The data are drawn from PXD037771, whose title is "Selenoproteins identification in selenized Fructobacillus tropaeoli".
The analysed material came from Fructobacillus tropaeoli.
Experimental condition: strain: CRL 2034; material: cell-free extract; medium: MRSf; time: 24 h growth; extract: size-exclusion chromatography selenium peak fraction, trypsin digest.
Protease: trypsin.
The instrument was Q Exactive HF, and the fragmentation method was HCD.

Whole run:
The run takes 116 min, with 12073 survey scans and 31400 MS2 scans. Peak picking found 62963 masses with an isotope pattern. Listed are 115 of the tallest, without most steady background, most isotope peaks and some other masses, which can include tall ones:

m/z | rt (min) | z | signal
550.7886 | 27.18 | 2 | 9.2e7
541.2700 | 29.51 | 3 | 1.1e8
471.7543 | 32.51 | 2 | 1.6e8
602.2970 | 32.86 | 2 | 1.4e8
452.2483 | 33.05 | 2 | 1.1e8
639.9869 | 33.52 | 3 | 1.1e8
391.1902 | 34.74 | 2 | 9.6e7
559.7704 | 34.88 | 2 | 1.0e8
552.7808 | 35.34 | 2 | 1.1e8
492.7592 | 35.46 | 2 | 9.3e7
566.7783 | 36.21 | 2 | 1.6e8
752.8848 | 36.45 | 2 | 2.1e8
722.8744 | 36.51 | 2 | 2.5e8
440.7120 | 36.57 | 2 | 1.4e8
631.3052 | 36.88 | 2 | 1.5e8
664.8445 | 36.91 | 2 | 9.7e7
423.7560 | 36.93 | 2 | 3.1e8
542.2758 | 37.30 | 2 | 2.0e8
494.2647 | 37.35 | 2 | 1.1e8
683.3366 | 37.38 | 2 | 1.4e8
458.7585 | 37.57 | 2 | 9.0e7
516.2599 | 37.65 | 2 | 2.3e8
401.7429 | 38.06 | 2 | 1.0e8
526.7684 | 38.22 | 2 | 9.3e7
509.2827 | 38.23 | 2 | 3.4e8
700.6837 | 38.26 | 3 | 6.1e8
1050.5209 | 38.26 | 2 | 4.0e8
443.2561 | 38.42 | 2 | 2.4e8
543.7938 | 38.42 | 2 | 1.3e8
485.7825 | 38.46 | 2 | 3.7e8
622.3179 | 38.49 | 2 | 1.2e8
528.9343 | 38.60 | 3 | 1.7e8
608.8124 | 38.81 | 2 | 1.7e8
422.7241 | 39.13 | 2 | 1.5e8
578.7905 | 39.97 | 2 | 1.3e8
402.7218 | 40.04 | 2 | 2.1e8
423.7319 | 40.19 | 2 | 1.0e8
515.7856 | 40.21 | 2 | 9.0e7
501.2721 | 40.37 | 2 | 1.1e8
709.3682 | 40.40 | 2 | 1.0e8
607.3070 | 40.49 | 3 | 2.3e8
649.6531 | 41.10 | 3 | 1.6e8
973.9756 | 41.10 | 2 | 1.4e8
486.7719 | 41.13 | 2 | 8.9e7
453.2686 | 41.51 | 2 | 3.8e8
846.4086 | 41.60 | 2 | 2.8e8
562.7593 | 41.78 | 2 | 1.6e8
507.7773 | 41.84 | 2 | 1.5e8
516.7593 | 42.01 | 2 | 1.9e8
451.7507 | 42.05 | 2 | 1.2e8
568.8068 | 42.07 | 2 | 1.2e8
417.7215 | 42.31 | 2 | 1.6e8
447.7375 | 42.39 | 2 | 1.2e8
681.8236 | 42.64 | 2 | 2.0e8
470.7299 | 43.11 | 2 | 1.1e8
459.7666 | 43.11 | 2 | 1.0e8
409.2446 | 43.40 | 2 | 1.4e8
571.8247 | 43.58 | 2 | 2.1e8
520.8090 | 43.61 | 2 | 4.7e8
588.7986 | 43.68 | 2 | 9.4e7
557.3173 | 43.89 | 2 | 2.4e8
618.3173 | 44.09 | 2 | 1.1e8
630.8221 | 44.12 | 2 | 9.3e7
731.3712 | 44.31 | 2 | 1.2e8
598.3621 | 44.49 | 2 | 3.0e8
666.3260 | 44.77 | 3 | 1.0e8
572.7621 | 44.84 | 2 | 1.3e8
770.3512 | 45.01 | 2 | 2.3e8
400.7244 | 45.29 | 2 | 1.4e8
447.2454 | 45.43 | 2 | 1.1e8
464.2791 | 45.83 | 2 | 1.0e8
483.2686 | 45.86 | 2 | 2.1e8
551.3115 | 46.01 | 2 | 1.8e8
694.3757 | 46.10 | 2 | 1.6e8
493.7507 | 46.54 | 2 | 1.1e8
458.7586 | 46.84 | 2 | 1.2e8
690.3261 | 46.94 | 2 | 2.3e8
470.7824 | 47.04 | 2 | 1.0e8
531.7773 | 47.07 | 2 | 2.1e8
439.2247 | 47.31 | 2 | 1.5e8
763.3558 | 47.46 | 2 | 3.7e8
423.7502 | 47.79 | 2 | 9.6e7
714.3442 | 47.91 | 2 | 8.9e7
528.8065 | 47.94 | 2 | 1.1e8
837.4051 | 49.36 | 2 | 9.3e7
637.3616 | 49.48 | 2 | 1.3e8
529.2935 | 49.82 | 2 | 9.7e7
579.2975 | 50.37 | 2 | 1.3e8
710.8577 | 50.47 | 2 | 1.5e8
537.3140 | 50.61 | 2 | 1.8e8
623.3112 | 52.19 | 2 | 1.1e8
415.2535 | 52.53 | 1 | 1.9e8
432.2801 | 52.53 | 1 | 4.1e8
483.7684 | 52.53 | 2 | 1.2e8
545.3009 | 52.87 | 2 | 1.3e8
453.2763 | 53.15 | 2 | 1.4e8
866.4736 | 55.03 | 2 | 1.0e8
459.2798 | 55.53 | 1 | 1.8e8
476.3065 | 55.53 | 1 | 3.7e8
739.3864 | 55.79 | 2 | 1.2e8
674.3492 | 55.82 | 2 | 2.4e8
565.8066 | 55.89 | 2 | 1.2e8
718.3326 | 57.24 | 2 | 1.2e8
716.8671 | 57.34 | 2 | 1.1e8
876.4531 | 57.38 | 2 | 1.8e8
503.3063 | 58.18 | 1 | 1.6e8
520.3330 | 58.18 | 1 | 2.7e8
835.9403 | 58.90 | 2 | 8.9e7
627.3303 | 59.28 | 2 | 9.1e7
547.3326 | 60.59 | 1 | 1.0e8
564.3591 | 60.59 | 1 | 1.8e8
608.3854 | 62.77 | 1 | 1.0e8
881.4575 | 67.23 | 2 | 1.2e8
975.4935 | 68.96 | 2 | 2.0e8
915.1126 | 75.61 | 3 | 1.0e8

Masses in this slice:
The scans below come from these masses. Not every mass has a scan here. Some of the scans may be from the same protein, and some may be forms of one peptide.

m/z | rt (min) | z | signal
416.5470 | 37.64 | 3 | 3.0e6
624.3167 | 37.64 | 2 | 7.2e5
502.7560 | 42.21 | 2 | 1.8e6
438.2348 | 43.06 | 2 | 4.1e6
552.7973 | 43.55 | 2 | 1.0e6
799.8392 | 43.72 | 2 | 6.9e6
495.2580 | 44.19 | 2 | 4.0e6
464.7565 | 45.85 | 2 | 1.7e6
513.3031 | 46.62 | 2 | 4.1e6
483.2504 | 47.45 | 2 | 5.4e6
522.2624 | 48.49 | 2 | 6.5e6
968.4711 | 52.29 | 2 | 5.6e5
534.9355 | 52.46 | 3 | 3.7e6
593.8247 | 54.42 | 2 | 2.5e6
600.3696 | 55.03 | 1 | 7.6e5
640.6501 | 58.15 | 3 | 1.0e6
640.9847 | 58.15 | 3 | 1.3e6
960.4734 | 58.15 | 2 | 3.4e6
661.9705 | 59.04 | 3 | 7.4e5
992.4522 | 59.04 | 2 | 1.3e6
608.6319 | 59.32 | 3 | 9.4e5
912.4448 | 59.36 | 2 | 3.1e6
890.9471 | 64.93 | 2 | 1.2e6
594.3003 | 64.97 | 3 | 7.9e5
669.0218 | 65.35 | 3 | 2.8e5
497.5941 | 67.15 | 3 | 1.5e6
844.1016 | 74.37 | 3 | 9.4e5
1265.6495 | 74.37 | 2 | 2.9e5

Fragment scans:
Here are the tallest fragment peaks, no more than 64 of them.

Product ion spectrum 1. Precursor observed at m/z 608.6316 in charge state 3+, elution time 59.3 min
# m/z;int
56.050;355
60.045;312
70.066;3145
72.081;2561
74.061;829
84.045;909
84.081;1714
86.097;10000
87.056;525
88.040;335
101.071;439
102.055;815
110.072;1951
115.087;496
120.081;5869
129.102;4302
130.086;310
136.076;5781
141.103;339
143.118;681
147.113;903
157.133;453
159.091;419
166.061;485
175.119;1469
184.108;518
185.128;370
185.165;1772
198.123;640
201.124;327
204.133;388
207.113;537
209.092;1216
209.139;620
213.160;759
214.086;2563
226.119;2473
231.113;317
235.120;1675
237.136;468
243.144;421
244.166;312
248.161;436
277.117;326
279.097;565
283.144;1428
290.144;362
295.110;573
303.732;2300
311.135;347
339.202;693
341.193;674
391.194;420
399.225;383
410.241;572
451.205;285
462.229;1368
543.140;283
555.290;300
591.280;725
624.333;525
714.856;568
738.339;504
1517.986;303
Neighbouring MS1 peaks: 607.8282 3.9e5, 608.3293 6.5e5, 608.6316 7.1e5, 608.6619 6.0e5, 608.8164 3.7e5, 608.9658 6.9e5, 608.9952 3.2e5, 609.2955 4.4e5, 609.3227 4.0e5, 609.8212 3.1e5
Leading candidate: IVGEPQLAYDFEATDR (0.95)
Ion assignments:
| m/z | ion |
|---|---|
| 70.066 | immonium P |
| 72.081 | immonium V |
| 74.061 | immonium T |
| 84.045 | immonium E-H2O |
| 86.097 | immonium L/I |
| 88.040 | immonium D |
| 101.071 | immonium Q |
| 102.055 | immonium E |
| 120.081 | immonium F |
| 136.076 | immonium Y |
| 157.133 | int(LA-CO) |
| 175.119 | y1 |
| 185.128 | int(LA) |
| 185.165 | a2 |
| 198.123 | int(PQ-CO) |
| 213.160 | b2 |
| 226.119 | int(PQ) |
| 277.117 | int(FE) |
| 279.097 | int(YD) |
| 290.144 | y2 |
| 339.202 | int(PQL) |
| 391.194 | y3 |
| 399.225 | b4 |
| 410.241 | int(PQLA) |
| 462.229 | y4 |
| 591.280 | y5 |
| 624.333 | b6 |
| 738.339 | y6 |

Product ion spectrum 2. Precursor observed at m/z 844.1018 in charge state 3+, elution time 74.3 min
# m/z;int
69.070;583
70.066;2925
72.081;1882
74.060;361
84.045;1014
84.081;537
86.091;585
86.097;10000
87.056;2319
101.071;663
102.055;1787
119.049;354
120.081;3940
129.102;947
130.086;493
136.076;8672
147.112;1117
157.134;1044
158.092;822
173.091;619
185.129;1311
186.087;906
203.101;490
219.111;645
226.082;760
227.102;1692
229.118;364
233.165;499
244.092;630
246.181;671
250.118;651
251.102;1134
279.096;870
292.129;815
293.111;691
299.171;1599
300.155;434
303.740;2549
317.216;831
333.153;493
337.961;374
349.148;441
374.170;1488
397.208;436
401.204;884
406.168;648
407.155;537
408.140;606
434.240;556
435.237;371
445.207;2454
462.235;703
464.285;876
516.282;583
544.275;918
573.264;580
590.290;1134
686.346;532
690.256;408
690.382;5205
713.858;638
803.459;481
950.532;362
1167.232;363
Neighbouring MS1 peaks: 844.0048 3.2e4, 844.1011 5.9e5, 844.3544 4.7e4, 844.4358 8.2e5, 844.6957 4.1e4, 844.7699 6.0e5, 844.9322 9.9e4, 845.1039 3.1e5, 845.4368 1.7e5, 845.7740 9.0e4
Leading candidate: IANYQITALDYENAFIPEFAVK (0.99)
Ion assignments:
| m/z | ion |
|---|---|
| 70.066 | immonium P |
| 72.081 | immonium V |
| 74.060 | y1^2 |
| 84.045 | immonium E-H2O |
| 84.081 | immonium K-NH3 |
| 86.097 | immonium L/I |
| 87.056 | immonium N |
| 101.071 | immonium Q |
| 102.055 | immonium E |
| 120.081 | immonium F |
| 129.102 | y1-H2O |
| 130.086 | y1-NH3 |
| 136.076 | immonium Y |
| 147.112 | y1 |
| 157.134 | a2 |
| 158.092 | int(AN-CO) |
| 173.091 | int(TA) |
| 185.129 | b2 |
| 186.087 | int(AN) |
| 219.111 | int(AF) |
| 226.082 | int(EN-H2O) |
| 227.102 | int(PE) |
| 229.118 | int(LD) |
| 244.092 | int(EN) |
| 246.181 | y2 |
| 251.102 | int(DY-CO) |
| 279.096 | int(DY) |
| 292.129 | int(YQ) |
| 293.111 | int(YE) |
| 299.171 | b3 |
| 300.155 | int(ALD) |
| 317.216 | y3 |
| 333.153 | int(NAF) |
| 349.148 | int(ANY) |
| 374.170 | int(PEF) |
| 401.204 | int(TALD) |
| 406.168 | int(NYQ) |
| 407.155 | int(YEN) |
| 408.140 | int(DYE) |
| 434.240 | a4 |
| 445.207 | b4-NH3 |
| 462.235 | b4 |
| 464.285 | y4 |
| 544.275 | int(PEFAV) |
| 573.264 | b5-NH3 |
| 590.290 | b5 |
| 686.346 | b6-NH3 |
| 690.382 | y6 |
| 803.459 | y7 |
| 950.532 | y8 |

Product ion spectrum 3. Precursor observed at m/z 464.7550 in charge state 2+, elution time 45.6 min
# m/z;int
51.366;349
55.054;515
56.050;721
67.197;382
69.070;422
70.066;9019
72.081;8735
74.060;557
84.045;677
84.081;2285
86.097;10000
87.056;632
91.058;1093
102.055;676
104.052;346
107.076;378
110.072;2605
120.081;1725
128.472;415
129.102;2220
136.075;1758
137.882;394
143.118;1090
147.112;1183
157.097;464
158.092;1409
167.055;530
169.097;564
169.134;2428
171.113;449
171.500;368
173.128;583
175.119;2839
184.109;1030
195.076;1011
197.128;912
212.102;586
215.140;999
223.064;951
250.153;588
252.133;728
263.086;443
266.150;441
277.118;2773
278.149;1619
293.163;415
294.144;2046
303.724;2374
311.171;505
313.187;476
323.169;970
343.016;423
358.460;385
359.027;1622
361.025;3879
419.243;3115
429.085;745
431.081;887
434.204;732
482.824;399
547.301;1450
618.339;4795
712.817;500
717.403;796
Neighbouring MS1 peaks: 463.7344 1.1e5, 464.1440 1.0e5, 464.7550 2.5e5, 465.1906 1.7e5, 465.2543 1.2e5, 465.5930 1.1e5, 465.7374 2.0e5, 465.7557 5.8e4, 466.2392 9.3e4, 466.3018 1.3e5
Leading candidate: NPVAQIMR (0.99)
Ion assignments:
| m/z | ion |
|---|---|
| 70.066 | immonium P |
| 72.081 | immonium V |
| 84.045 | immonium Q-NH3 |
| 86.097 | immonium L/I |
| 87.056 | a1 |
| 104.052 | immonium M |
| 143.118 | int(VA-CO) |
| 158.092 | y1-NH3 |
| 169.134 | int(PV-CO) |
| 171.113 | int(VA) |
| 175.119 | y1 |
| 184.109 | a2 |
| 195.076 | b2-NH3 |
| 197.128 | int(PV) |
| 212.102 | b2 |
| 293.163 | b3-H2O |
| 294.144 | b3-NH3 |
| 311.171 | b3 |
| 313.187 | int(AQI) |
| 419.243 | y3 |
| 547.301 | y4 |
| 618.339 | y5 |
| 717.403 | y6 |

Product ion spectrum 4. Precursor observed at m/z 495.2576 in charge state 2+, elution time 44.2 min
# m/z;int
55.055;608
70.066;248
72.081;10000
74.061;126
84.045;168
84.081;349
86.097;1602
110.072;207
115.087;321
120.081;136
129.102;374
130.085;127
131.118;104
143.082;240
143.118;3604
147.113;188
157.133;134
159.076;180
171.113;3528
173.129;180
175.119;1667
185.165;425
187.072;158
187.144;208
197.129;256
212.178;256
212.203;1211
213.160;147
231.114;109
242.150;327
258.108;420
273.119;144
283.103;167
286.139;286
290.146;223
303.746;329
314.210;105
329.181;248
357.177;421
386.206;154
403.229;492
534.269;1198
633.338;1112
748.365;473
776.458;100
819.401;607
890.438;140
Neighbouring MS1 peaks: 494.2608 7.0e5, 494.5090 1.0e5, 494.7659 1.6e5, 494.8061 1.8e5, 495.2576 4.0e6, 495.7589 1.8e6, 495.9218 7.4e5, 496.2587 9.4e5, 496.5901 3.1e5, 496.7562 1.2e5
Leading candidate: VAADVMIDR (0.99)
Ion assignments:
| m/z | ion |
|---|---|
| 72.081 | immonium V |
| 86.097 | immonium L/I |
| 115.087 | int(AA-CO) |
| 143.082 | int(AA) |
| 143.118 | a2 |
| 159.076 | int(AD-CO) |
| 171.113 | b2 |
| 175.119 | y1 |
| 187.072 | int(AD) |
| 231.114 | int(VM) |
| 242.150 | b3 |
| 258.108 | int(AAD) |
| 273.119 | y2-NH3 |
| 286.139 | int(ADV) |
| 290.146 | y2 |
| 329.181 | a4 |
| 357.177 | b4 |
| 386.206 | y3-NH3 |
| 403.229 | y3 |
| 534.269 | y4 |
| 633.338 | y5 |
| 748.365 | y6 |
| 819.401 | y7 |
| 890.438 | y8 |

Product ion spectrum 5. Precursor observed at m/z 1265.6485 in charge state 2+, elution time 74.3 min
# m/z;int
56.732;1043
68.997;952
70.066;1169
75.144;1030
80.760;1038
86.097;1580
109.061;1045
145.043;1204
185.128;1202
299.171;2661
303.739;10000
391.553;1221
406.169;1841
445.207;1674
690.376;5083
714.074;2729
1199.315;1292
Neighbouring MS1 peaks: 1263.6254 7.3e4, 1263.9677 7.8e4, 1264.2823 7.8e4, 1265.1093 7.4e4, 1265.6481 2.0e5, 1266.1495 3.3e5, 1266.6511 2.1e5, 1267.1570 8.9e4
The same neutral mass as scan 2, at another charge and at about the same time. Recurring here: that scan's b2, b3 and y6.
Leading candidate: IANYQITALDYENAFIPEFAVK (0.60)
Ion assignments:
| m/z | ion |
|---|---|
| 70.066 | immonium P |
| 86.097 | immonium L/I |
| 185.128 | b2 |
| 299.171 | b3 |
| 445.207 | b4-NH3 |
| 690.376 | y6 |

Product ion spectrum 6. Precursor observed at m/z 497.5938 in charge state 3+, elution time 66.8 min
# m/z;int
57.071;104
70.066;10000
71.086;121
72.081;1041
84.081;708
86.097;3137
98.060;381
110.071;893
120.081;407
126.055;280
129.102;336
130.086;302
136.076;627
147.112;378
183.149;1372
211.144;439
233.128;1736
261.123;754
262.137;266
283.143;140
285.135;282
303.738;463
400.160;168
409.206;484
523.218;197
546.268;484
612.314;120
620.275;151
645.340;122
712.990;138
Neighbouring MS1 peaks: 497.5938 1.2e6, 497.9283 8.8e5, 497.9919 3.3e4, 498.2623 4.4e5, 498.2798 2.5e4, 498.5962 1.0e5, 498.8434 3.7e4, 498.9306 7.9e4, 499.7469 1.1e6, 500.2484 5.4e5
Leading candidate: LPPYFDLVHFDK (0.99)
Ion assignments:
| m/z | ion |
|---|---|
| 70.066 | immonium P |
| 72.081 | immonium V |
| 84.081 | immonium K-NH3 |
| 86.097 | immonium L/I |
| 110.071 | immonium H |
| 120.081 | immonium F |
| 129.102 | y1-H2O |
| 130.086 | y1-NH3 |
| 136.076 | immonium Y |
| 147.112 | y1 |
| 183.149 | a2 |
| 211.144 | b2 |
| 233.128 | int(PY-CO) |
| 261.123 | int(PY) |
| 262.137 | y2 |
| 285.135 | int(HF) |
| 400.160 | int(HFD) |
| 409.206 | y3 |
| 523.218 | int(PYFD) |
| 546.268 | y4 |
| 645.340 | y5 |

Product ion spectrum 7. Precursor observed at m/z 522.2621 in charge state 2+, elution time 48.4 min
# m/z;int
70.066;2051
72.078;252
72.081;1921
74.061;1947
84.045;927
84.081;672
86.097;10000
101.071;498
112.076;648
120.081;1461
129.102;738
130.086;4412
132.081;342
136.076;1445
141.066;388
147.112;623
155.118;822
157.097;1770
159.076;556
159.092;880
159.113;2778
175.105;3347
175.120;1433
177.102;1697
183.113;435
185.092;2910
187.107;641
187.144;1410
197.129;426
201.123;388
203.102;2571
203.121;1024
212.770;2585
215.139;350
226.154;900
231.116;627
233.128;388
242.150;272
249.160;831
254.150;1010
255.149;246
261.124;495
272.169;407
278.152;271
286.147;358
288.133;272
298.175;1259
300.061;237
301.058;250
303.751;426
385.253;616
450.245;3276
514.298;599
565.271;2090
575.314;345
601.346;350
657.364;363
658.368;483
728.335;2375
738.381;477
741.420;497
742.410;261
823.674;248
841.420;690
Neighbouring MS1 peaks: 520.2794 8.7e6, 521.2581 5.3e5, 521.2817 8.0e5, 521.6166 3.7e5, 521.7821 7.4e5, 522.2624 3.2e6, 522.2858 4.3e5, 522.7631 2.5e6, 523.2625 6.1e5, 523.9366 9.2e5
Leading candidate: TTLYDFQR (0.99)
Ion assignments:
| m/z | ion |
|---|---|
| 74.061 | a1 |
| 84.045 | immonium Q-NH3 |
| 86.097 | immonium L/I |
| 101.071 | immonium Q |
| 120.081 | immonium F |
| 136.076 | immonium Y |
| 175.105 | a2 |
| 175.120 | y1 |
| 185.092 | b2-H2O |
| 187.144 | int(TL-CO) |
| 197.129 | int(TL-H2O) |
| 203.102 | b2 |
| 215.139 | int(TL) |
| 286.147 | y2-NH3 |
| 298.175 | b3-H2O |
| 450.245 | y3 |
| 565.271 | y4 |
| 728.335 | y5 |
| 841.420 | y6 |

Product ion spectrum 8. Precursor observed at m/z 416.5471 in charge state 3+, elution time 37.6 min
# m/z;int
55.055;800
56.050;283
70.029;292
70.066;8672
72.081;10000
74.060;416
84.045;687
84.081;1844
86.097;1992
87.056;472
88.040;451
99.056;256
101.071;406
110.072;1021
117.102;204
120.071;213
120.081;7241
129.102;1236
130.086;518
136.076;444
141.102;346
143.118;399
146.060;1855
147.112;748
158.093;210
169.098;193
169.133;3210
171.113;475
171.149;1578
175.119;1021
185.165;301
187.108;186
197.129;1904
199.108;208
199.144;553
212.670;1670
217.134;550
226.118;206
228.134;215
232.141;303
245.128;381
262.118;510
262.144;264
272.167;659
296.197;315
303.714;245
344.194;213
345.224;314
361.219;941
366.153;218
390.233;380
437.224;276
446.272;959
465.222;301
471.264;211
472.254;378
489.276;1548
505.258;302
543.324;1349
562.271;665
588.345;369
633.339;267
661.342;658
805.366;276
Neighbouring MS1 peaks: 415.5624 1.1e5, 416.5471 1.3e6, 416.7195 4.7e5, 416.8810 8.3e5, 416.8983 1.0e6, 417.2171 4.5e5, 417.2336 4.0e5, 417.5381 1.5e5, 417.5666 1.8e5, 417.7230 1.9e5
Leading candidate: FPVVADNDKDK (0.99)
Ion assignments:
| m/z | ion |
|---|---|
| 70.066 | immonium P |
| 72.081 | immonium V |
| 74.060 | y1^2 |
| 84.081 | immonium K-NH3 |
| 87.056 | immonium N |
| 88.040 | immonium D |
| 120.081 | immonium F |
| 129.102 | y1-H2O |
| 130.086 | y1-NH3 |
| 143.118 | int(VA-CO) |
| 147.112 | y1 |
| 171.113 | int(VA) |
| 171.149 | int(VV-CO) |
| 187.108 | y3-NH3^2 |
| 199.144 | int(VV) |
| 217.134 | a2 |
| 245.128 | b2 |
| 262.144 | y2 |
| 296.197 | int(PVV) |
| 344.194 | b3 |
| 390.233 | y3 |
| 505.258 | y4 |
| 805.366 | y7 |
Probably co-isolated: VPHGGGGVVQSVR, charge 3, m/z 416.90; its peaks: y1 175.119, b2 197.129, y3 361.219, y4 489.276, b7 562.271, y5 588.345, b8 661.342

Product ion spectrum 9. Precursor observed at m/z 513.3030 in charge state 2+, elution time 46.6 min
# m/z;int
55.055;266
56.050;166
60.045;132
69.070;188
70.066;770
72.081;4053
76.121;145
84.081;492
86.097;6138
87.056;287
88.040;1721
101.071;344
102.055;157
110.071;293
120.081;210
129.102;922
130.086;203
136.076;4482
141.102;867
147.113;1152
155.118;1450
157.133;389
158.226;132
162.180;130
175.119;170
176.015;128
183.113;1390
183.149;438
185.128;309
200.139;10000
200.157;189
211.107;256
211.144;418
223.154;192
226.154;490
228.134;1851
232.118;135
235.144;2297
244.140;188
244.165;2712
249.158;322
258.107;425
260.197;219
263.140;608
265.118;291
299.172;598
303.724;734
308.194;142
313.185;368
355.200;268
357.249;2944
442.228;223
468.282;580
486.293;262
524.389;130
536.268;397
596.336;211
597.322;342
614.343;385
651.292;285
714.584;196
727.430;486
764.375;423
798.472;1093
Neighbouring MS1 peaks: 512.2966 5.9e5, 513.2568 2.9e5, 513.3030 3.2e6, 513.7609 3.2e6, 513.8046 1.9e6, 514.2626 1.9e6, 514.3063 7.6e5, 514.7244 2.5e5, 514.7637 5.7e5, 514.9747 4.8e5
Leading candidate: NIAIQEPIK (0.99)
Ion assignments:
| m/z | ion |
|---|---|
| 70.066 | immonium P |
| 84.081 | immonium K-NH3 |
| 86.097 | immonium L/I |
| 87.056 | a1 |
| 101.071 | immonium Q |
| 102.055 | immonium E |
| 129.102 | y1-H2O |
| 130.086 | y1-NH3 |
| 147.113 | y1 |
| 157.133 | int(IA-CO) |
| 183.149 | int(PI-CO) |
| 185.128 | int(IA) |
| 200.139 | a2 |
| 211.107 | b2-NH3 |
| 211.144 | int(PI) |
| 228.134 | b2 |
| 258.107 | int(QE) |
| 260.197 | y2 |
| 299.172 | b3 |
| 313.185 | int(AIQ) |
| 357.249 | y3 |
| 442.228 | int(AIQE) |
| 468.282 | y4-H2O |
| 486.293 | y4 |
| 596.336 | y5-H2O |
| 597.322 | y5-NH3 |
| 727.430 | y6 |
| 798.472 | y7 |

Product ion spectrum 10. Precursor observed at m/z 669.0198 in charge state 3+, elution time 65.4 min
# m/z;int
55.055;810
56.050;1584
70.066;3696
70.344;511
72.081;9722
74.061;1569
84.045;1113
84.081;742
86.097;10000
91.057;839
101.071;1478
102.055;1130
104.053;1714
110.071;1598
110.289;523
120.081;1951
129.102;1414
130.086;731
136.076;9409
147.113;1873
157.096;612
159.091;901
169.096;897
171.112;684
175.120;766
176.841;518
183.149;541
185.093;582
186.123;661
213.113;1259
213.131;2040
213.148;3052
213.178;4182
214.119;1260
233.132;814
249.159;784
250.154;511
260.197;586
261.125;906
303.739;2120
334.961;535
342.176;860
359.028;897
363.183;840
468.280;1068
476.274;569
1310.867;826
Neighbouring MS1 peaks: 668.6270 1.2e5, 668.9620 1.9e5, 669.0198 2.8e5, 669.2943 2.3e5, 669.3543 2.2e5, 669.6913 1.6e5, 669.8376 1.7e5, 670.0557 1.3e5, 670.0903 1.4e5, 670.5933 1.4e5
Leading candidate: SPIAVVVDEYGGTAGIITDK (0.35)
Ion assignments:
| m/z | ion |
|---|---|
| 70.066 | immonium P |
| 72.081 | immonium V |
| 74.061 | y1^2 |
| 84.045 | immonium E-H2O |
| 84.081 | immonium K-NH3 |
| 86.097 | immonium L/I |
| 102.055 | immonium E |
| 129.102 | y1-H2O |
| 130.086 | y1-NH3 |
| 136.076 | immonium Y |
| 147.113 | y1 |
| 157.096 | a2 |
| 171.112 | int(AV) |
| 185.093 | b2 |
| 363.183 | y3 |
| 468.280 | b5 |
| 476.274 | y4 |

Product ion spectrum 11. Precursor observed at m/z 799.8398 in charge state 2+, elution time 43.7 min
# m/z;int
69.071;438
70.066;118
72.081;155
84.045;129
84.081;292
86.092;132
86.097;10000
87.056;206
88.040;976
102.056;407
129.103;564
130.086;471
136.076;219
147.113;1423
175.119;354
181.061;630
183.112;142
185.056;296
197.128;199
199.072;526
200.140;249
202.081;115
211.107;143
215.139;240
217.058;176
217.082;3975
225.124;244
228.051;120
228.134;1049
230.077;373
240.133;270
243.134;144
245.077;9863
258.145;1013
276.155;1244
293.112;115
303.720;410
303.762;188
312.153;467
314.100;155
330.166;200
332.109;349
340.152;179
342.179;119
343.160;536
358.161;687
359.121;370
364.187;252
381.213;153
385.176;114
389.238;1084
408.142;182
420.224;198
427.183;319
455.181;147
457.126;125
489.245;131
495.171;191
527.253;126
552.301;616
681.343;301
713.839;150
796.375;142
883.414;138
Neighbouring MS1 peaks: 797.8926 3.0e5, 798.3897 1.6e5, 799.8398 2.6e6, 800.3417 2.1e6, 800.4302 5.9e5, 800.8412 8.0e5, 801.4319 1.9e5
Leading candidate: DEINDESDEYIEK (0.99)
Ion assignments:
| m/z | ion |
|---|---|
| 84.045 | immonium E-H2O |
| 84.081 | immonium K-NH3 |
| 86.097 | immonium L/I |
| 87.056 | immonium N |
| 88.040 | a1 |
| 102.056 | immonium E |
| 129.103 | y1-H2O |
| 130.086 | y1-NH3 |
| 136.076 | immonium Y |
| 147.113 | y1 |
| 200.140 | int(IN-CO) |
| 202.081 | int(ND-CO) |
| 215.139 | int(EI-CO) |
| 217.082 | a2 |
| 225.124 | int(EI-H2O) |
| 228.134 | int(IN) |
| 230.077 | int(ND) |
| 243.134 | int(EI) |
| 245.077 | b2 |
| 258.145 | y2-H2O |
| 276.155 | y2 |
| 293.112 | int(EY) |
| 314.100 | int(DES-H2O) |
| 330.166 | a3 |
| 332.109 | int(DES) |
| 340.152 | b3-H2O |
| 343.160 | int(IND) |
| 358.161 | b3 |
| 359.121 | int(NDE) |
| 389.238 | y3 |
| 408.142 | int(DEY) |
| 455.181 | b4-NH3 |
| 495.171 | int(SDEY) |
| 552.301 | y4 |
| 681.343 | y5 |
| 796.375 | y6 |
| 883.414 | y7 |

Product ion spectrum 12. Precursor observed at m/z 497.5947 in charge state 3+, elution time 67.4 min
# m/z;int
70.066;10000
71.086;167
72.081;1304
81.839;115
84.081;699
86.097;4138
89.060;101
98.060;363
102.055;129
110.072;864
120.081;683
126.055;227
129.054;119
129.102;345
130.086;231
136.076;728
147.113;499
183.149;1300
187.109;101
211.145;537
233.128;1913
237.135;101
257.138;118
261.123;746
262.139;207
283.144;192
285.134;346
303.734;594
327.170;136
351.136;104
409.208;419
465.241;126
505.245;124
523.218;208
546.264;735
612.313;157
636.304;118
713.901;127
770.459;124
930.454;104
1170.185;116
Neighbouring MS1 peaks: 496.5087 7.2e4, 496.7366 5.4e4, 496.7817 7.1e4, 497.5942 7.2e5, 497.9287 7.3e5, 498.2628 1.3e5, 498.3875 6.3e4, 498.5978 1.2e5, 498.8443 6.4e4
The same precursor as scan 6. Recurring here: that scan's b2, y1, y2, y3 and y4.
Leading candidate: LPPYFDLVHFDK (0.90)
Ion assignments:
| m/z | ion |
|---|---|
| 70.066 | immonium P |
| 72.081 | immonium V |
| 84.081 | immonium K-NH3 |
| 86.097 | immonium L/I |
| 110.072 | immonium H |
| 120.081 | immonium F |
| 129.102 | y1-H2O |
| 130.086 | y1-NH3 |
| 136.076 | immonium Y |
| 147.113 | y1 |
| 183.149 | a2 |
| 211.145 | b2 |
| 233.128 | int(PY-CO) |
| 237.135 | int(VH) |
| 257.138 | int(HF-CO) |
| 261.123 | int(PY) |
| 262.139 | y2 |
| 285.134 | int(HF) |
| 409.208 | y3 |
| 505.245 | int(PPYF) |
| 523.218 | int(PYFD) |
| 546.264 | y4 |
| 636.304 | int(PYFDL) |

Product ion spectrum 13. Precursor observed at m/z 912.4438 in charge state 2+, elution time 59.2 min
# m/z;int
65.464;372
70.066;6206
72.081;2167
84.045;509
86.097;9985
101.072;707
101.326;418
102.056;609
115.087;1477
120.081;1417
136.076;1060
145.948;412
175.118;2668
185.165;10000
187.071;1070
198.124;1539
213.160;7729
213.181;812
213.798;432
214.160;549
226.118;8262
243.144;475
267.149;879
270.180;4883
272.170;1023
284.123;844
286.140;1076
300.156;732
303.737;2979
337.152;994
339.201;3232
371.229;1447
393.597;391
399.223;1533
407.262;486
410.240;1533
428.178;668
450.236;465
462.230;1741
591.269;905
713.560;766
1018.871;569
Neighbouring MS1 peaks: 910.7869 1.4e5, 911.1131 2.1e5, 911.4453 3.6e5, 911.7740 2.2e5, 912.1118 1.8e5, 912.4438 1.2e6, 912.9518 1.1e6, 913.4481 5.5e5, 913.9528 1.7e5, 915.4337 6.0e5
Same neutral mass as scan 1, at another charge and at about the same time. The peaks in common include that scan's b2, b4, y1, y4 and y5.
Leading candidate: IVGEPQLAYDFEATDR (0.60)
Ion assignments:
| m/z | ion |
|---|---|
| 70.066 | immonium P |
| 72.081 | immonium V |
| 84.045 | immonium E-H2O |
| 86.097 | immonium L/I |
| 101.072 | immonium Q |
| 102.056 | immonium E |
| 120.081 | immonium F |
| 136.076 | immonium Y |
| 175.118 | y1 |
| 185.165 | a2 |
| 187.071 | int(GE) |
| 198.124 | int(PQ-CO) |
| 213.160 | b2 |
| 226.118 | int(PQ) |
| 270.180 | b3 |
| 284.123 | int(GEP) |
| 286.140 | int(VGE) |
| 339.201 | int(PQL) |
| 371.229 | a4 |
| 399.223 | b4 |
| 410.240 | int(PQLA) |
| 462.230 | y4 |
| 591.269 | y5 |

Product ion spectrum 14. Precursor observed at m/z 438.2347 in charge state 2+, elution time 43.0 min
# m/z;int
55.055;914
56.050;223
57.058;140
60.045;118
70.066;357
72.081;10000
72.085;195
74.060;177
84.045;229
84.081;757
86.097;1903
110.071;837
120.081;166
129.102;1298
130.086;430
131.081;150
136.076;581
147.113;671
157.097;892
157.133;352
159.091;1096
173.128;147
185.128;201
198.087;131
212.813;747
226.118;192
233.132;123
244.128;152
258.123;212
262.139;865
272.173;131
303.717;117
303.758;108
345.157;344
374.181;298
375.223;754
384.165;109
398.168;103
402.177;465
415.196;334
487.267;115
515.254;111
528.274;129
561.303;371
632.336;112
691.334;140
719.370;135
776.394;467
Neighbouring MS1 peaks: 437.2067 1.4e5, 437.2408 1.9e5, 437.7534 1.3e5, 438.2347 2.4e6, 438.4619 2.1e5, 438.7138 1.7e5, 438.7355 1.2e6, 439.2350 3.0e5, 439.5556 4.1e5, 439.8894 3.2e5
Leading candidate: VGSAWIDK (0.99)
Ion assignments:
| m/z | ion |
|---|---|
| 60.045 | immonium S |
| 72.081 | immonium V |
| 84.081 | immonium K-NH3 |
| 86.097 | immonium L/I |
| 129.102 | a2 |
| 130.086 | y1-NH3 |
| 147.113 | y1 |
| 157.097 | b2 |
| 159.091 | immonium W |
| 226.118 | b3-H2O |
| 244.128 | b3 |
| 258.123 | int(AW) |
| 262.139 | y2 |
| 345.157 | int(SAW) |
| 375.223 | y3 |
| 402.177 | int(GSAW) |
| 415.196 | int(WID) |
| 561.303 | y4 |
| 632.336 | y5 |
| 719.370 | y6 |
| 776.394 | y7 |

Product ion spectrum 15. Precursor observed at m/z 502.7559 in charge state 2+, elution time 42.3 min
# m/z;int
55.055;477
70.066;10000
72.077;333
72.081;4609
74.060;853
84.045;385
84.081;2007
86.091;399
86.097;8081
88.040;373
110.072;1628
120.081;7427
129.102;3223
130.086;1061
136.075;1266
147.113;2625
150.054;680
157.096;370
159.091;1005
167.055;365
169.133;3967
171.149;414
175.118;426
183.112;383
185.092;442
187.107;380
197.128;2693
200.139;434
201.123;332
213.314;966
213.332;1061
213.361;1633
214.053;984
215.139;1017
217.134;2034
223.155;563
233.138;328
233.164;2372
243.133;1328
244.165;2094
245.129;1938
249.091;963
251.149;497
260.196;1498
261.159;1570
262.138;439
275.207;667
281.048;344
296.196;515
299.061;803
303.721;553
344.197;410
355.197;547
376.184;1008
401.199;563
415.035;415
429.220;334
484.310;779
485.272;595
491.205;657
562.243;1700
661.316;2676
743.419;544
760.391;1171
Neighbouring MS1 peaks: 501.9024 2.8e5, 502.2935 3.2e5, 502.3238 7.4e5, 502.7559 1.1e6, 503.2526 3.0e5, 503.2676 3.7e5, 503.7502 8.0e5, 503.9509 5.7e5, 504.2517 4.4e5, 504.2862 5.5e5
Compared with scan 8, the neutral mass is about 243.12 Da lighter. The peaks in common include that scan's b2, b3, y1 and y2. Shifted by that mass: scan 8's y7 to 562.243 (y5 here).
Leading candidate: FPVVADNDK (0.99)
Ion assignments:
| m/z | ion |
|---|---|
| 70.066 | immonium P |
| 72.081 | immonium V |
| 84.081 | immonium K-NH3 |
| 88.040 | immonium D |
| 120.081 | immonium F |
| 129.102 | y1-H2O |
| 130.086 | y1-NH3 |
| 147.113 | y1 |
| 169.133 | int(PV-CO) |
| 197.128 | int(PV) |
| 217.134 | a2 |
| 245.129 | b2 |
| 262.138 | y2 |
| 296.196 | int(PVV) |
| 344.197 | b3 |
| 376.184 | y3 |
| 429.220 | y8^2 |
| 491.205 | y4 |
| 562.243 | y5 |
| 661.316 | y6 |
| 760.391 | y7 |

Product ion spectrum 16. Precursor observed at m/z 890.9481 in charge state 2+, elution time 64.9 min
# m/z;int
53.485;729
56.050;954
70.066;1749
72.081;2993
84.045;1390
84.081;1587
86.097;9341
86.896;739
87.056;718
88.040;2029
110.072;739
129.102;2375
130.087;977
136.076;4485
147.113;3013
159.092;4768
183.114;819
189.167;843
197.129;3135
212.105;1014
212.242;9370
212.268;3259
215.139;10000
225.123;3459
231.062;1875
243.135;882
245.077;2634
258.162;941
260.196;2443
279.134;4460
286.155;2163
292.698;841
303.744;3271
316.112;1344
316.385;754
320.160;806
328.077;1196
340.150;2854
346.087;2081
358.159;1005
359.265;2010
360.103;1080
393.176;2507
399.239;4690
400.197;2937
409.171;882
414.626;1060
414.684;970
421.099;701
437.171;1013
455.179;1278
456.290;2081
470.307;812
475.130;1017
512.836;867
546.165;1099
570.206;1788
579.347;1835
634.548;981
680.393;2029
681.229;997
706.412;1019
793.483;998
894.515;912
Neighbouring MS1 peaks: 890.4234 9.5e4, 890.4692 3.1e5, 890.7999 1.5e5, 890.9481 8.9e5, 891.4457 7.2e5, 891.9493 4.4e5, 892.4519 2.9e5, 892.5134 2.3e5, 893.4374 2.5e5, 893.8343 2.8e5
Leading candidate: ELDDDEAVTLTGYVLK (0.99)
Ion assignments:
| m/z | ion |
|---|---|
| 72.081 | immonium V |
| 84.045 | immonium E-H2O |
| 84.081 | immonium K-NH3 |
| 86.097 | immonium L/I |
| 88.040 | immonium D |
| 129.102 | y1-H2O |
| 130.087 | y1-NH3 |
| 136.076 | immonium Y |
| 147.113 | y1 |
| 215.139 | a2 |
| 225.123 | b2-H2O |
| 243.135 | b2 |
| 260.196 | y2 |
| 316.112 | int(DEA) |
| 320.160 | int(GYV) |
| 340.150 | b3-H2O |
| 346.087 | int(DDD) |
| 358.159 | b3 |
| 359.265 | y3 |
| 360.103 | int(DDE) |
| 455.179 | b4-H2O |
| 475.130 | int(DDDE) |
| 570.206 | b5-H2O |
| 579.347 | y5 |
| 680.393 | y6 |
| 793.483 | y7 |
| 894.515 | y8 |

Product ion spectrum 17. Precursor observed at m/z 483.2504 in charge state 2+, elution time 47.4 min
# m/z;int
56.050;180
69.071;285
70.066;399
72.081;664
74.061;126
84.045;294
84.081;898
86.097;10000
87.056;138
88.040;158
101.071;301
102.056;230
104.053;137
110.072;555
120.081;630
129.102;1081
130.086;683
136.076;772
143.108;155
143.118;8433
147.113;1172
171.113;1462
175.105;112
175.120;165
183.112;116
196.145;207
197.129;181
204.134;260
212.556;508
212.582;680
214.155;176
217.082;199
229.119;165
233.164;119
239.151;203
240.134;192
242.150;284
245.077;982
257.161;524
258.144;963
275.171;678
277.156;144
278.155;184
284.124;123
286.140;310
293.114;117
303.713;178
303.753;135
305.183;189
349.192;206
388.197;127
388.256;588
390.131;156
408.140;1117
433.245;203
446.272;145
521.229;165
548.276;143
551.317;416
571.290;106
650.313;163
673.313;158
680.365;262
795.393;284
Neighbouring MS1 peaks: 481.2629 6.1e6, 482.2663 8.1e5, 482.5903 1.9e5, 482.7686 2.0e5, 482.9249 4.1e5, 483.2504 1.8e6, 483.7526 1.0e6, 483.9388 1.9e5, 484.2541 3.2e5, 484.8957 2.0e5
Leading candidate: GLDEYLQK (0.99)
Ion assignments:
| m/z | ion |
|---|---|
| 84.045 | immonium E-H2O |
| 84.081 | immonium K-NH3 |
| 86.097 | immonium L/I |
| 88.040 | immonium D |
| 101.071 | immonium Q |
| 102.056 | immonium E |
| 129.102 | y1-H2O |
| 130.086 | y1-NH3 |
| 136.076 | immonium Y |
| 143.118 | a2 |
| 147.113 | y1 |
| 171.113 | b2 |
| 214.155 | int(LQ-CO) |
| 217.082 | int(DE-CO) |
| 229.119 | int(LD) |
| 242.150 | int(LQ) |
| 245.077 | int(DE) |
| 257.161 | y2-H2O |
| 258.144 | a3 |
| 275.171 | y2 |
| 277.156 | int(YL) |
| 286.140 | b3 |
| 293.114 | int(EY) |
| 388.256 | y3 |
| 390.131 | int(DEY-H2O) |
| 408.140 | int(DEY) |
| 551.317 | y4 |
| 673.313 | b6-H2O |
| 680.365 | y5 |
| 795.393 | y6 |

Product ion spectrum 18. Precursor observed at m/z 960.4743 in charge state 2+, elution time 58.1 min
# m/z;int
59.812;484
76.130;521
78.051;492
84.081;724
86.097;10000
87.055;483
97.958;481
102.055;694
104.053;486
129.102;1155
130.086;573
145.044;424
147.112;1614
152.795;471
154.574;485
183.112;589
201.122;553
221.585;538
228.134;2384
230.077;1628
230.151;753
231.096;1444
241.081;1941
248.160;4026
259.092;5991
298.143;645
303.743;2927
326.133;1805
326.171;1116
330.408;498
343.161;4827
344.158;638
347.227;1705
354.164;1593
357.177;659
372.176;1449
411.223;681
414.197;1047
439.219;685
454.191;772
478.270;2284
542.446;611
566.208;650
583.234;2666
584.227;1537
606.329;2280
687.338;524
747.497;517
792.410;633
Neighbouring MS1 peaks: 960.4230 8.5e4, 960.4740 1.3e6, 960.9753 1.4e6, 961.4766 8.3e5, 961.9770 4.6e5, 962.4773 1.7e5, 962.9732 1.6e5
Leading candidate: EELNDLANTSNLGAMVTK (0.90)
Ion assignments:
| m/z | ion |
|---|---|
| 84.081 | immonium K-NH3 |
| 86.097 | immonium L/I |
| 87.055 | immonium N |
| 102.055 | a1 |
| 104.053 | immonium M |
| 129.102 | y1-H2O |
| 130.086 | y1-NH3 |
| 147.112 | y1 |
| 183.112 | int(VT-H2O) |
| 201.122 | int(VT) |
| 228.134 | int(LN) |
| 230.077 | int(ND) |
| 230.151 | y2-H2O |
| 231.096 | a2 |
| 241.081 | b2-H2O |
| 248.160 | y2 |
| 259.092 | b2 |
| 343.161 | int(LND) |
| 347.227 | y3 |
| 354.164 | b3-H2O |
| 357.177 | int(ELN) |
| 372.176 | b3 |
| 414.197 | int(NDLA) |
| 478.270 | y4 |
| 583.234 | b5-H2O |
| 584.227 | b5-NH3 |
| 606.329 | y6 |

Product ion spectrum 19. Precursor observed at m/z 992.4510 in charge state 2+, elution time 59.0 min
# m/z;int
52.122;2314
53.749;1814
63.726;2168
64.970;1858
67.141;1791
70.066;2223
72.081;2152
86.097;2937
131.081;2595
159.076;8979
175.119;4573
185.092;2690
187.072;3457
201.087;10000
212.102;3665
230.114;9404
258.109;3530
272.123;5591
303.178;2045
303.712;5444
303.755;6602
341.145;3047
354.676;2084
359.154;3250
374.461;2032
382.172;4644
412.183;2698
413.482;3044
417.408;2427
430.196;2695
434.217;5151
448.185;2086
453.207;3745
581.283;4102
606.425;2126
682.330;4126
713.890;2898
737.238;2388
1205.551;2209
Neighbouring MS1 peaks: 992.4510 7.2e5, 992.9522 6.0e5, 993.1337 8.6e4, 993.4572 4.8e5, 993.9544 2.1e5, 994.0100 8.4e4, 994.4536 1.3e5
Leading candidate: SAAEAGELDTEDLTFMQR (0.99)
Ion assignments:
| m/z | ion |
|---|---|
| 86.097 | immonium L/I |
| 131.081 | a2 |
| 159.076 | b2 |
| 175.119 | y1 |
| 187.072 | int(GE) |
| 201.087 | int(AE) |
| 212.102 | b3-H2O |
| 230.114 | b3 |
| 258.109 | int(EAG) |
| 272.123 | int(AAE) |
| 303.178 | y2 |
| 341.145 | b4-H2O |
| 359.154 | b4 |
| 412.183 | b5-H2O |
| 430.196 | b5 |
| 434.217 | y3 |
| 581.283 | y4 |
| 682.330 | y5 |

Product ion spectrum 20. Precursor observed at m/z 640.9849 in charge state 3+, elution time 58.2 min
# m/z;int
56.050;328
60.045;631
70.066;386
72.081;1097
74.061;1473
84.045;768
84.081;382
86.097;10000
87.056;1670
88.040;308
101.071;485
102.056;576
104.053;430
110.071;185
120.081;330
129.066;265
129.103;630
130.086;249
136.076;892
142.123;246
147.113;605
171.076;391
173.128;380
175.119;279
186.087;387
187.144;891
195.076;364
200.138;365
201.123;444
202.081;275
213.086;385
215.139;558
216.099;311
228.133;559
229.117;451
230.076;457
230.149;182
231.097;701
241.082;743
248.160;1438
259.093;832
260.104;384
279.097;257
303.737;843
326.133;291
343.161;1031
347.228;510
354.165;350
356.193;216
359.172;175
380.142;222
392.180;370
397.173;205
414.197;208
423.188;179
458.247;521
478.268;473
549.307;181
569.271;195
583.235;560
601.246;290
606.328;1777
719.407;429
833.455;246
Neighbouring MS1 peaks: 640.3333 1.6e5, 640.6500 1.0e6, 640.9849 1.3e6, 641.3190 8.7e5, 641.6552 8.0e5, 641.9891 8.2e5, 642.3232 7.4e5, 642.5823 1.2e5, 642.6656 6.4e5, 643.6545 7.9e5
Leading candidate: EELNDLANTSNLGAMVTK selected as M+1 (0.99)
Ion assignments:
| m/z | ion |
|---|---|
| 60.045 | immonium S |
| 72.081 | immonium V |
| 74.061 | y1^2 |
| 84.045 | immonium E-H2O |
| 84.081 | immonium K-NH3 |
| 86.097 | immonium L/I |
| 87.056 | immonium N |
| 88.040 | immonium D |
| 101.071 | int(GA-CO) |
| 102.056 | a1 |
| 104.053 | immonium M |
| 129.066 | int(GA) |
| 129.103 | y1-H2O |
| 130.086 | y1-NH3 |
| 147.113 | y1 |
| 173.128 | int(VT-CO) |
| 186.087 | int(AN) |
| 200.138 | int(LN-CO) |
| 201.123 | int(VT) |
| 202.081 | int(SN) |
| 216.099 | int(NT) |
| 228.133 | int(LN) |
| 229.117 | int(DL) |
| 230.076 | int(ND) |
| 230.149 | y2-H2O |
| 231.097 | a2 |
| 241.082 | b2-H2O |
| 248.160 | y2 |
| 259.093 | b2 |
| 260.104 | int(GAM) |
| 343.161 | int(LND) |
| 347.228 | y3 |
| 354.165 | b3-H2O |
| 356.193 | int(NLGA) |
| 359.172 | int(GAMV) |
| 414.197 | int(NDLA) |
| 478.268 | y4 |
| 549.307 | y5 |
| 583.235 | b5-H2O |
| 601.246 | b5 |
| 606.328 | y6 |
| 719.407 | y7 |
| 833.455 | y8 |

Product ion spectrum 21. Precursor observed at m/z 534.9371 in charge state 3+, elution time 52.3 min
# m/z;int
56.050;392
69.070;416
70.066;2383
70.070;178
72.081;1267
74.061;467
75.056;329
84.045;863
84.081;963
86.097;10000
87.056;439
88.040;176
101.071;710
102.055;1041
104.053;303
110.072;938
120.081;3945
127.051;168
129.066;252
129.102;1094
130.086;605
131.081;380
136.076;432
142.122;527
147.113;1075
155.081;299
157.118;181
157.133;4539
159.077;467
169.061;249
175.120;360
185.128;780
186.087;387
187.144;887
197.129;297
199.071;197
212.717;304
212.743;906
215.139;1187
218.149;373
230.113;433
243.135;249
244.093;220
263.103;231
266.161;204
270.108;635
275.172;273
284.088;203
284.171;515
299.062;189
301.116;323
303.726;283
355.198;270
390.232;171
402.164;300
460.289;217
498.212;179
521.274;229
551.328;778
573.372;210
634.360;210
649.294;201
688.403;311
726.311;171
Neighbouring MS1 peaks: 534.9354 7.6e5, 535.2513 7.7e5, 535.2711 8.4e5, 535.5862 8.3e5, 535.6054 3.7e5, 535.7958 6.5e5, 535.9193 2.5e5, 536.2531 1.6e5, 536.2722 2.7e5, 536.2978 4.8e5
Leading candidate: ITGQDFFENPGLHK (0.90)
Ion assignments:
| m/z | ion |
|---|---|
| 70.066 | immonium P |
| 74.061 | y1^2 |
| 84.045 | immonium E-H2O |
| 84.081 | immonium K-NH3 |
| 86.097 | immonium L/I |
| 87.056 | immonium N |
| 88.040 | immonium D |
| 101.071 | immonium Q |
| 102.055 | immonium E |
| 110.072 | immonium H |
| 120.081 | immonium F |
| 129.102 | y1-H2O |
| 130.086 | y1-NH3 |
| 131.081 | int(TG-CO) |
| 147.113 | y1 |
| 155.081 | int(PG) |
| 159.077 | int(TG) |
| 186.087 | int(GQ) |
| 187.144 | a2 |
| 197.129 | b2-H2O |
| 215.139 | b2 |
| 244.093 | int(QD) |
| 263.103 | int(DF) |
| 266.161 | y2-H2O |
| 284.171 | y2 |
| 301.116 | int(GQD) |
| 402.164 | int(TGQD) |
| 498.212 | b5-NH3 |
| 551.328 | y5 |

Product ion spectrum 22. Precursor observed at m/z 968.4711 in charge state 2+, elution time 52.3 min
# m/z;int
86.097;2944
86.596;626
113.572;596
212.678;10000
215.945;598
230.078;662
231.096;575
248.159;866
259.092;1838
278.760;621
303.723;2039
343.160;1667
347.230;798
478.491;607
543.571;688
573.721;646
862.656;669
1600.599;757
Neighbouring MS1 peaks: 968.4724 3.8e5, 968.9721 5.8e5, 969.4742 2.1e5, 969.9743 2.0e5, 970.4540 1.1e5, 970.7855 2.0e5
Against scan 18, the neutral mass is about 15.99 Da heavier. Shared peaks include that scan's b2, y2 and y3.
Leading candidate: EELNDLANTSNLGAM[Oxidation]VTK (0.60)
Ion assignments:
| m/z | ion |
|---|---|
| 86.097 | immonium L/I |
| 231.096 | a2 |
| 248.159 | y2 |
| 259.092 | b2 |
| 343.160 | int(LND) |
| 347.230 | y3 |

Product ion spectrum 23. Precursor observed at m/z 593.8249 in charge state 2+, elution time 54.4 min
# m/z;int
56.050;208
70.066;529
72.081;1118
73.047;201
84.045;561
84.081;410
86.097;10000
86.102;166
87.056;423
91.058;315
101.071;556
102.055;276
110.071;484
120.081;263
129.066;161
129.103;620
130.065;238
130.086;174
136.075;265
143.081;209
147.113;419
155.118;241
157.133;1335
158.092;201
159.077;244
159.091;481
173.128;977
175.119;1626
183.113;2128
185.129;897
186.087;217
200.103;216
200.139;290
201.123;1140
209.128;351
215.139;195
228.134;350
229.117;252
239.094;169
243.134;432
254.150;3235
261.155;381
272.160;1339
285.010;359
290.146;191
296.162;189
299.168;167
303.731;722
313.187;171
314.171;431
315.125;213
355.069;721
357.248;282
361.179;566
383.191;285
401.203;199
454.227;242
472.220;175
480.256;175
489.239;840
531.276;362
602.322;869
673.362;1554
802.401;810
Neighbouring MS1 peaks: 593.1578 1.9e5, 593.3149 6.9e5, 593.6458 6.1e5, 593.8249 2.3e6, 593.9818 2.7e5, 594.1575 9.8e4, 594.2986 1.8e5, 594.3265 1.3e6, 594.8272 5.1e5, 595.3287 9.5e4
Leading candidate: LSALEALQADR (0.99)
Ion assignments:
| m/z | ion |
|---|---|
| 84.045 | immonium E-H2O |
| 86.097 | immonium L/I |
| 101.071 | immonium Q |
| 102.055 | immonium E |
| 157.133 | int(AL-CO) |
| 158.092 | y1-NH3 |
| 159.077 | int(SA) |
| 173.128 | a2 |
| 175.119 | y1 |
| 183.113 | b2-H2O |
| 185.129 | int(AL) |
| 200.103 | int(QA) |
| 201.123 | b2 |
| 215.139 | int(LE-CO) |
| 243.134 | int(LE) |
| 254.150 | b3-H2O |
| 272.160 | b3 |
| 290.146 | y2 |
| 296.162 | int(ALE-H2O) |
| 313.187 | int(ALQ) |
| 314.171 | int(ALE) |
| 361.179 | y3 |
| 401.203 | int(SALE) |
| 472.220 | y4-NH3 |
| 489.239 | y4 |
| 602.322 | y5 |
| 673.362 | y6 |
| 802.401 | y7 |

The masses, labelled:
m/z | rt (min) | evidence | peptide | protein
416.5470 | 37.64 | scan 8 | FPVVADNDKDK | Transporter (A0A3F3H238)
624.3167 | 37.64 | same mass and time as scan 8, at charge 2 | FPVVADNDKDK | Transporter (A0A3F3H238)
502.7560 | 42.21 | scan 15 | FPVVADNDK | Transporter (A0A3F3H238)
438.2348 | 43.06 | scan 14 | VGSAWIDK | Xanthine/uracil permease (UraA) (A0ABN9YTB6)
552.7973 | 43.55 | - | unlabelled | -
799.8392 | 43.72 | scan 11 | DEINDESDEYIEK | Transporter (A0A3F3H238)
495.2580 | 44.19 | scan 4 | VAADVMIDR | Transporter (A0A3F3H238)
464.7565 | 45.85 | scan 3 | NPVAQIMR | Transporter (A0A3F3H238)
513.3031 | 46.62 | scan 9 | NIAIQEPIK | Transporter (A0A3F3H238)
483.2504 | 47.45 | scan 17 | GLDEYLQK | Transporter (A0A3F3H238)
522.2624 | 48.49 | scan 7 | TTLYDFQR | Transporter (A0A3F3H238)
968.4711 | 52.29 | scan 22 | EELNDLANTSNLGAM[Oxidation]VTK (uncertain) | dihydroorotate oxidase (fumarate) (A0A3F3H2A1), if the peptide is right
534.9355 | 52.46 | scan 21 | ITGQDFFENPGLHK | Xanthine/uracil permease (UraA) (A0ABN9YTB6)
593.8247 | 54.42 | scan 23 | LSALEALQADR | Transporter (A0A3F3H238)
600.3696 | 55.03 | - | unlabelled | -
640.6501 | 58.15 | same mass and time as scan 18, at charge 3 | EELNDLANTSNLGAMVTK | dihydroorotate oxidase (fumarate) (A0A3F3H2A1)
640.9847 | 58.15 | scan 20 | EELNDLANTSNLGAMVTK selected as M+1 | dihydroorotate oxidase (fumarate) (A0A3F3H2A1)
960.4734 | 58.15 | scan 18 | EELNDLANTSNLGAMVTK | dihydroorotate oxidase (fumarate) (A0A3F3H2A1)
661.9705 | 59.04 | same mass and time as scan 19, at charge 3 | SAAEAGELDTEDLTFMQR | Transporter (A0A3F3H238)
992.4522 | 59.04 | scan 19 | SAAEAGELDTEDLTFMQR | Transporter (A0A3F3H238)
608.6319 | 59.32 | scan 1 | IVGEPQLAYDFEATDR | dihydroorotate oxidase (fumarate) (A0A3F3H2A1)
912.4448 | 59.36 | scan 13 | IVGEPQLAYDFEATDR (uncertain) | dihydroorotate oxidase (fumarate) (A0A3F3H2A1), if the peptide is right
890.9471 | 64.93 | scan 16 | ELDDDEAVTLTGYVLK | Transporter (A0A3F3H238)
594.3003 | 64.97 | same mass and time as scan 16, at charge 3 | ELDDDEAVTLTGYVLK | Transporter (A0A3F3H238)
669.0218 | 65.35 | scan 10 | SPIAVVVDEYGGTAGIITDK (only a guess) | Transporter (A0A3F3H238), if the peptide is right
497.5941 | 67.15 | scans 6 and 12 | LPPYFDLVHFDK | dihydroorotate oxidase (fumarate) (A0A3F3H2A1)
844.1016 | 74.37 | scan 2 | IANYQITALDYENAFIPEFAVK | Transporter (A0A3F3H238)
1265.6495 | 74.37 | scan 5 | IANYQITALDYENAFIPEFAVK (uncertain) | Transporter (A0A3F3H238), if the peptide is right

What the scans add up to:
- Scans 1, 6, 12, 18 and 20: 3 peptides of dihydroorotate oxidase (fumarate) (FTRO_0030770, A0A3F3H2A1). These scans cover residues 31-48, 133-148 and 165-176 of its 311 residues. Scans 13 and 22 may belong here too.
- Scans 2, 3, 4, 7, 8, 9, 11, 15, 16, 17, 19 and 23: 12 peptides of Transporter (FTRO_0060930, A0A3F3H238). These scans cover residues 36-46, 130-138, 194-211, 219-227, 242-249, 254-264, 284-291, 345-357, 369-376, 384-399 and 412-433 of its 481 residues. Scans 5 and 10 may belong here too.
- Scans 14 and 21: 2 peptides of Xanthine/uracil permease (UraA) (R53137_KAKDMLNK_00969, A0ABN9YTB6). These scans cover residues 117-124 and 264-277 of its 427 residues.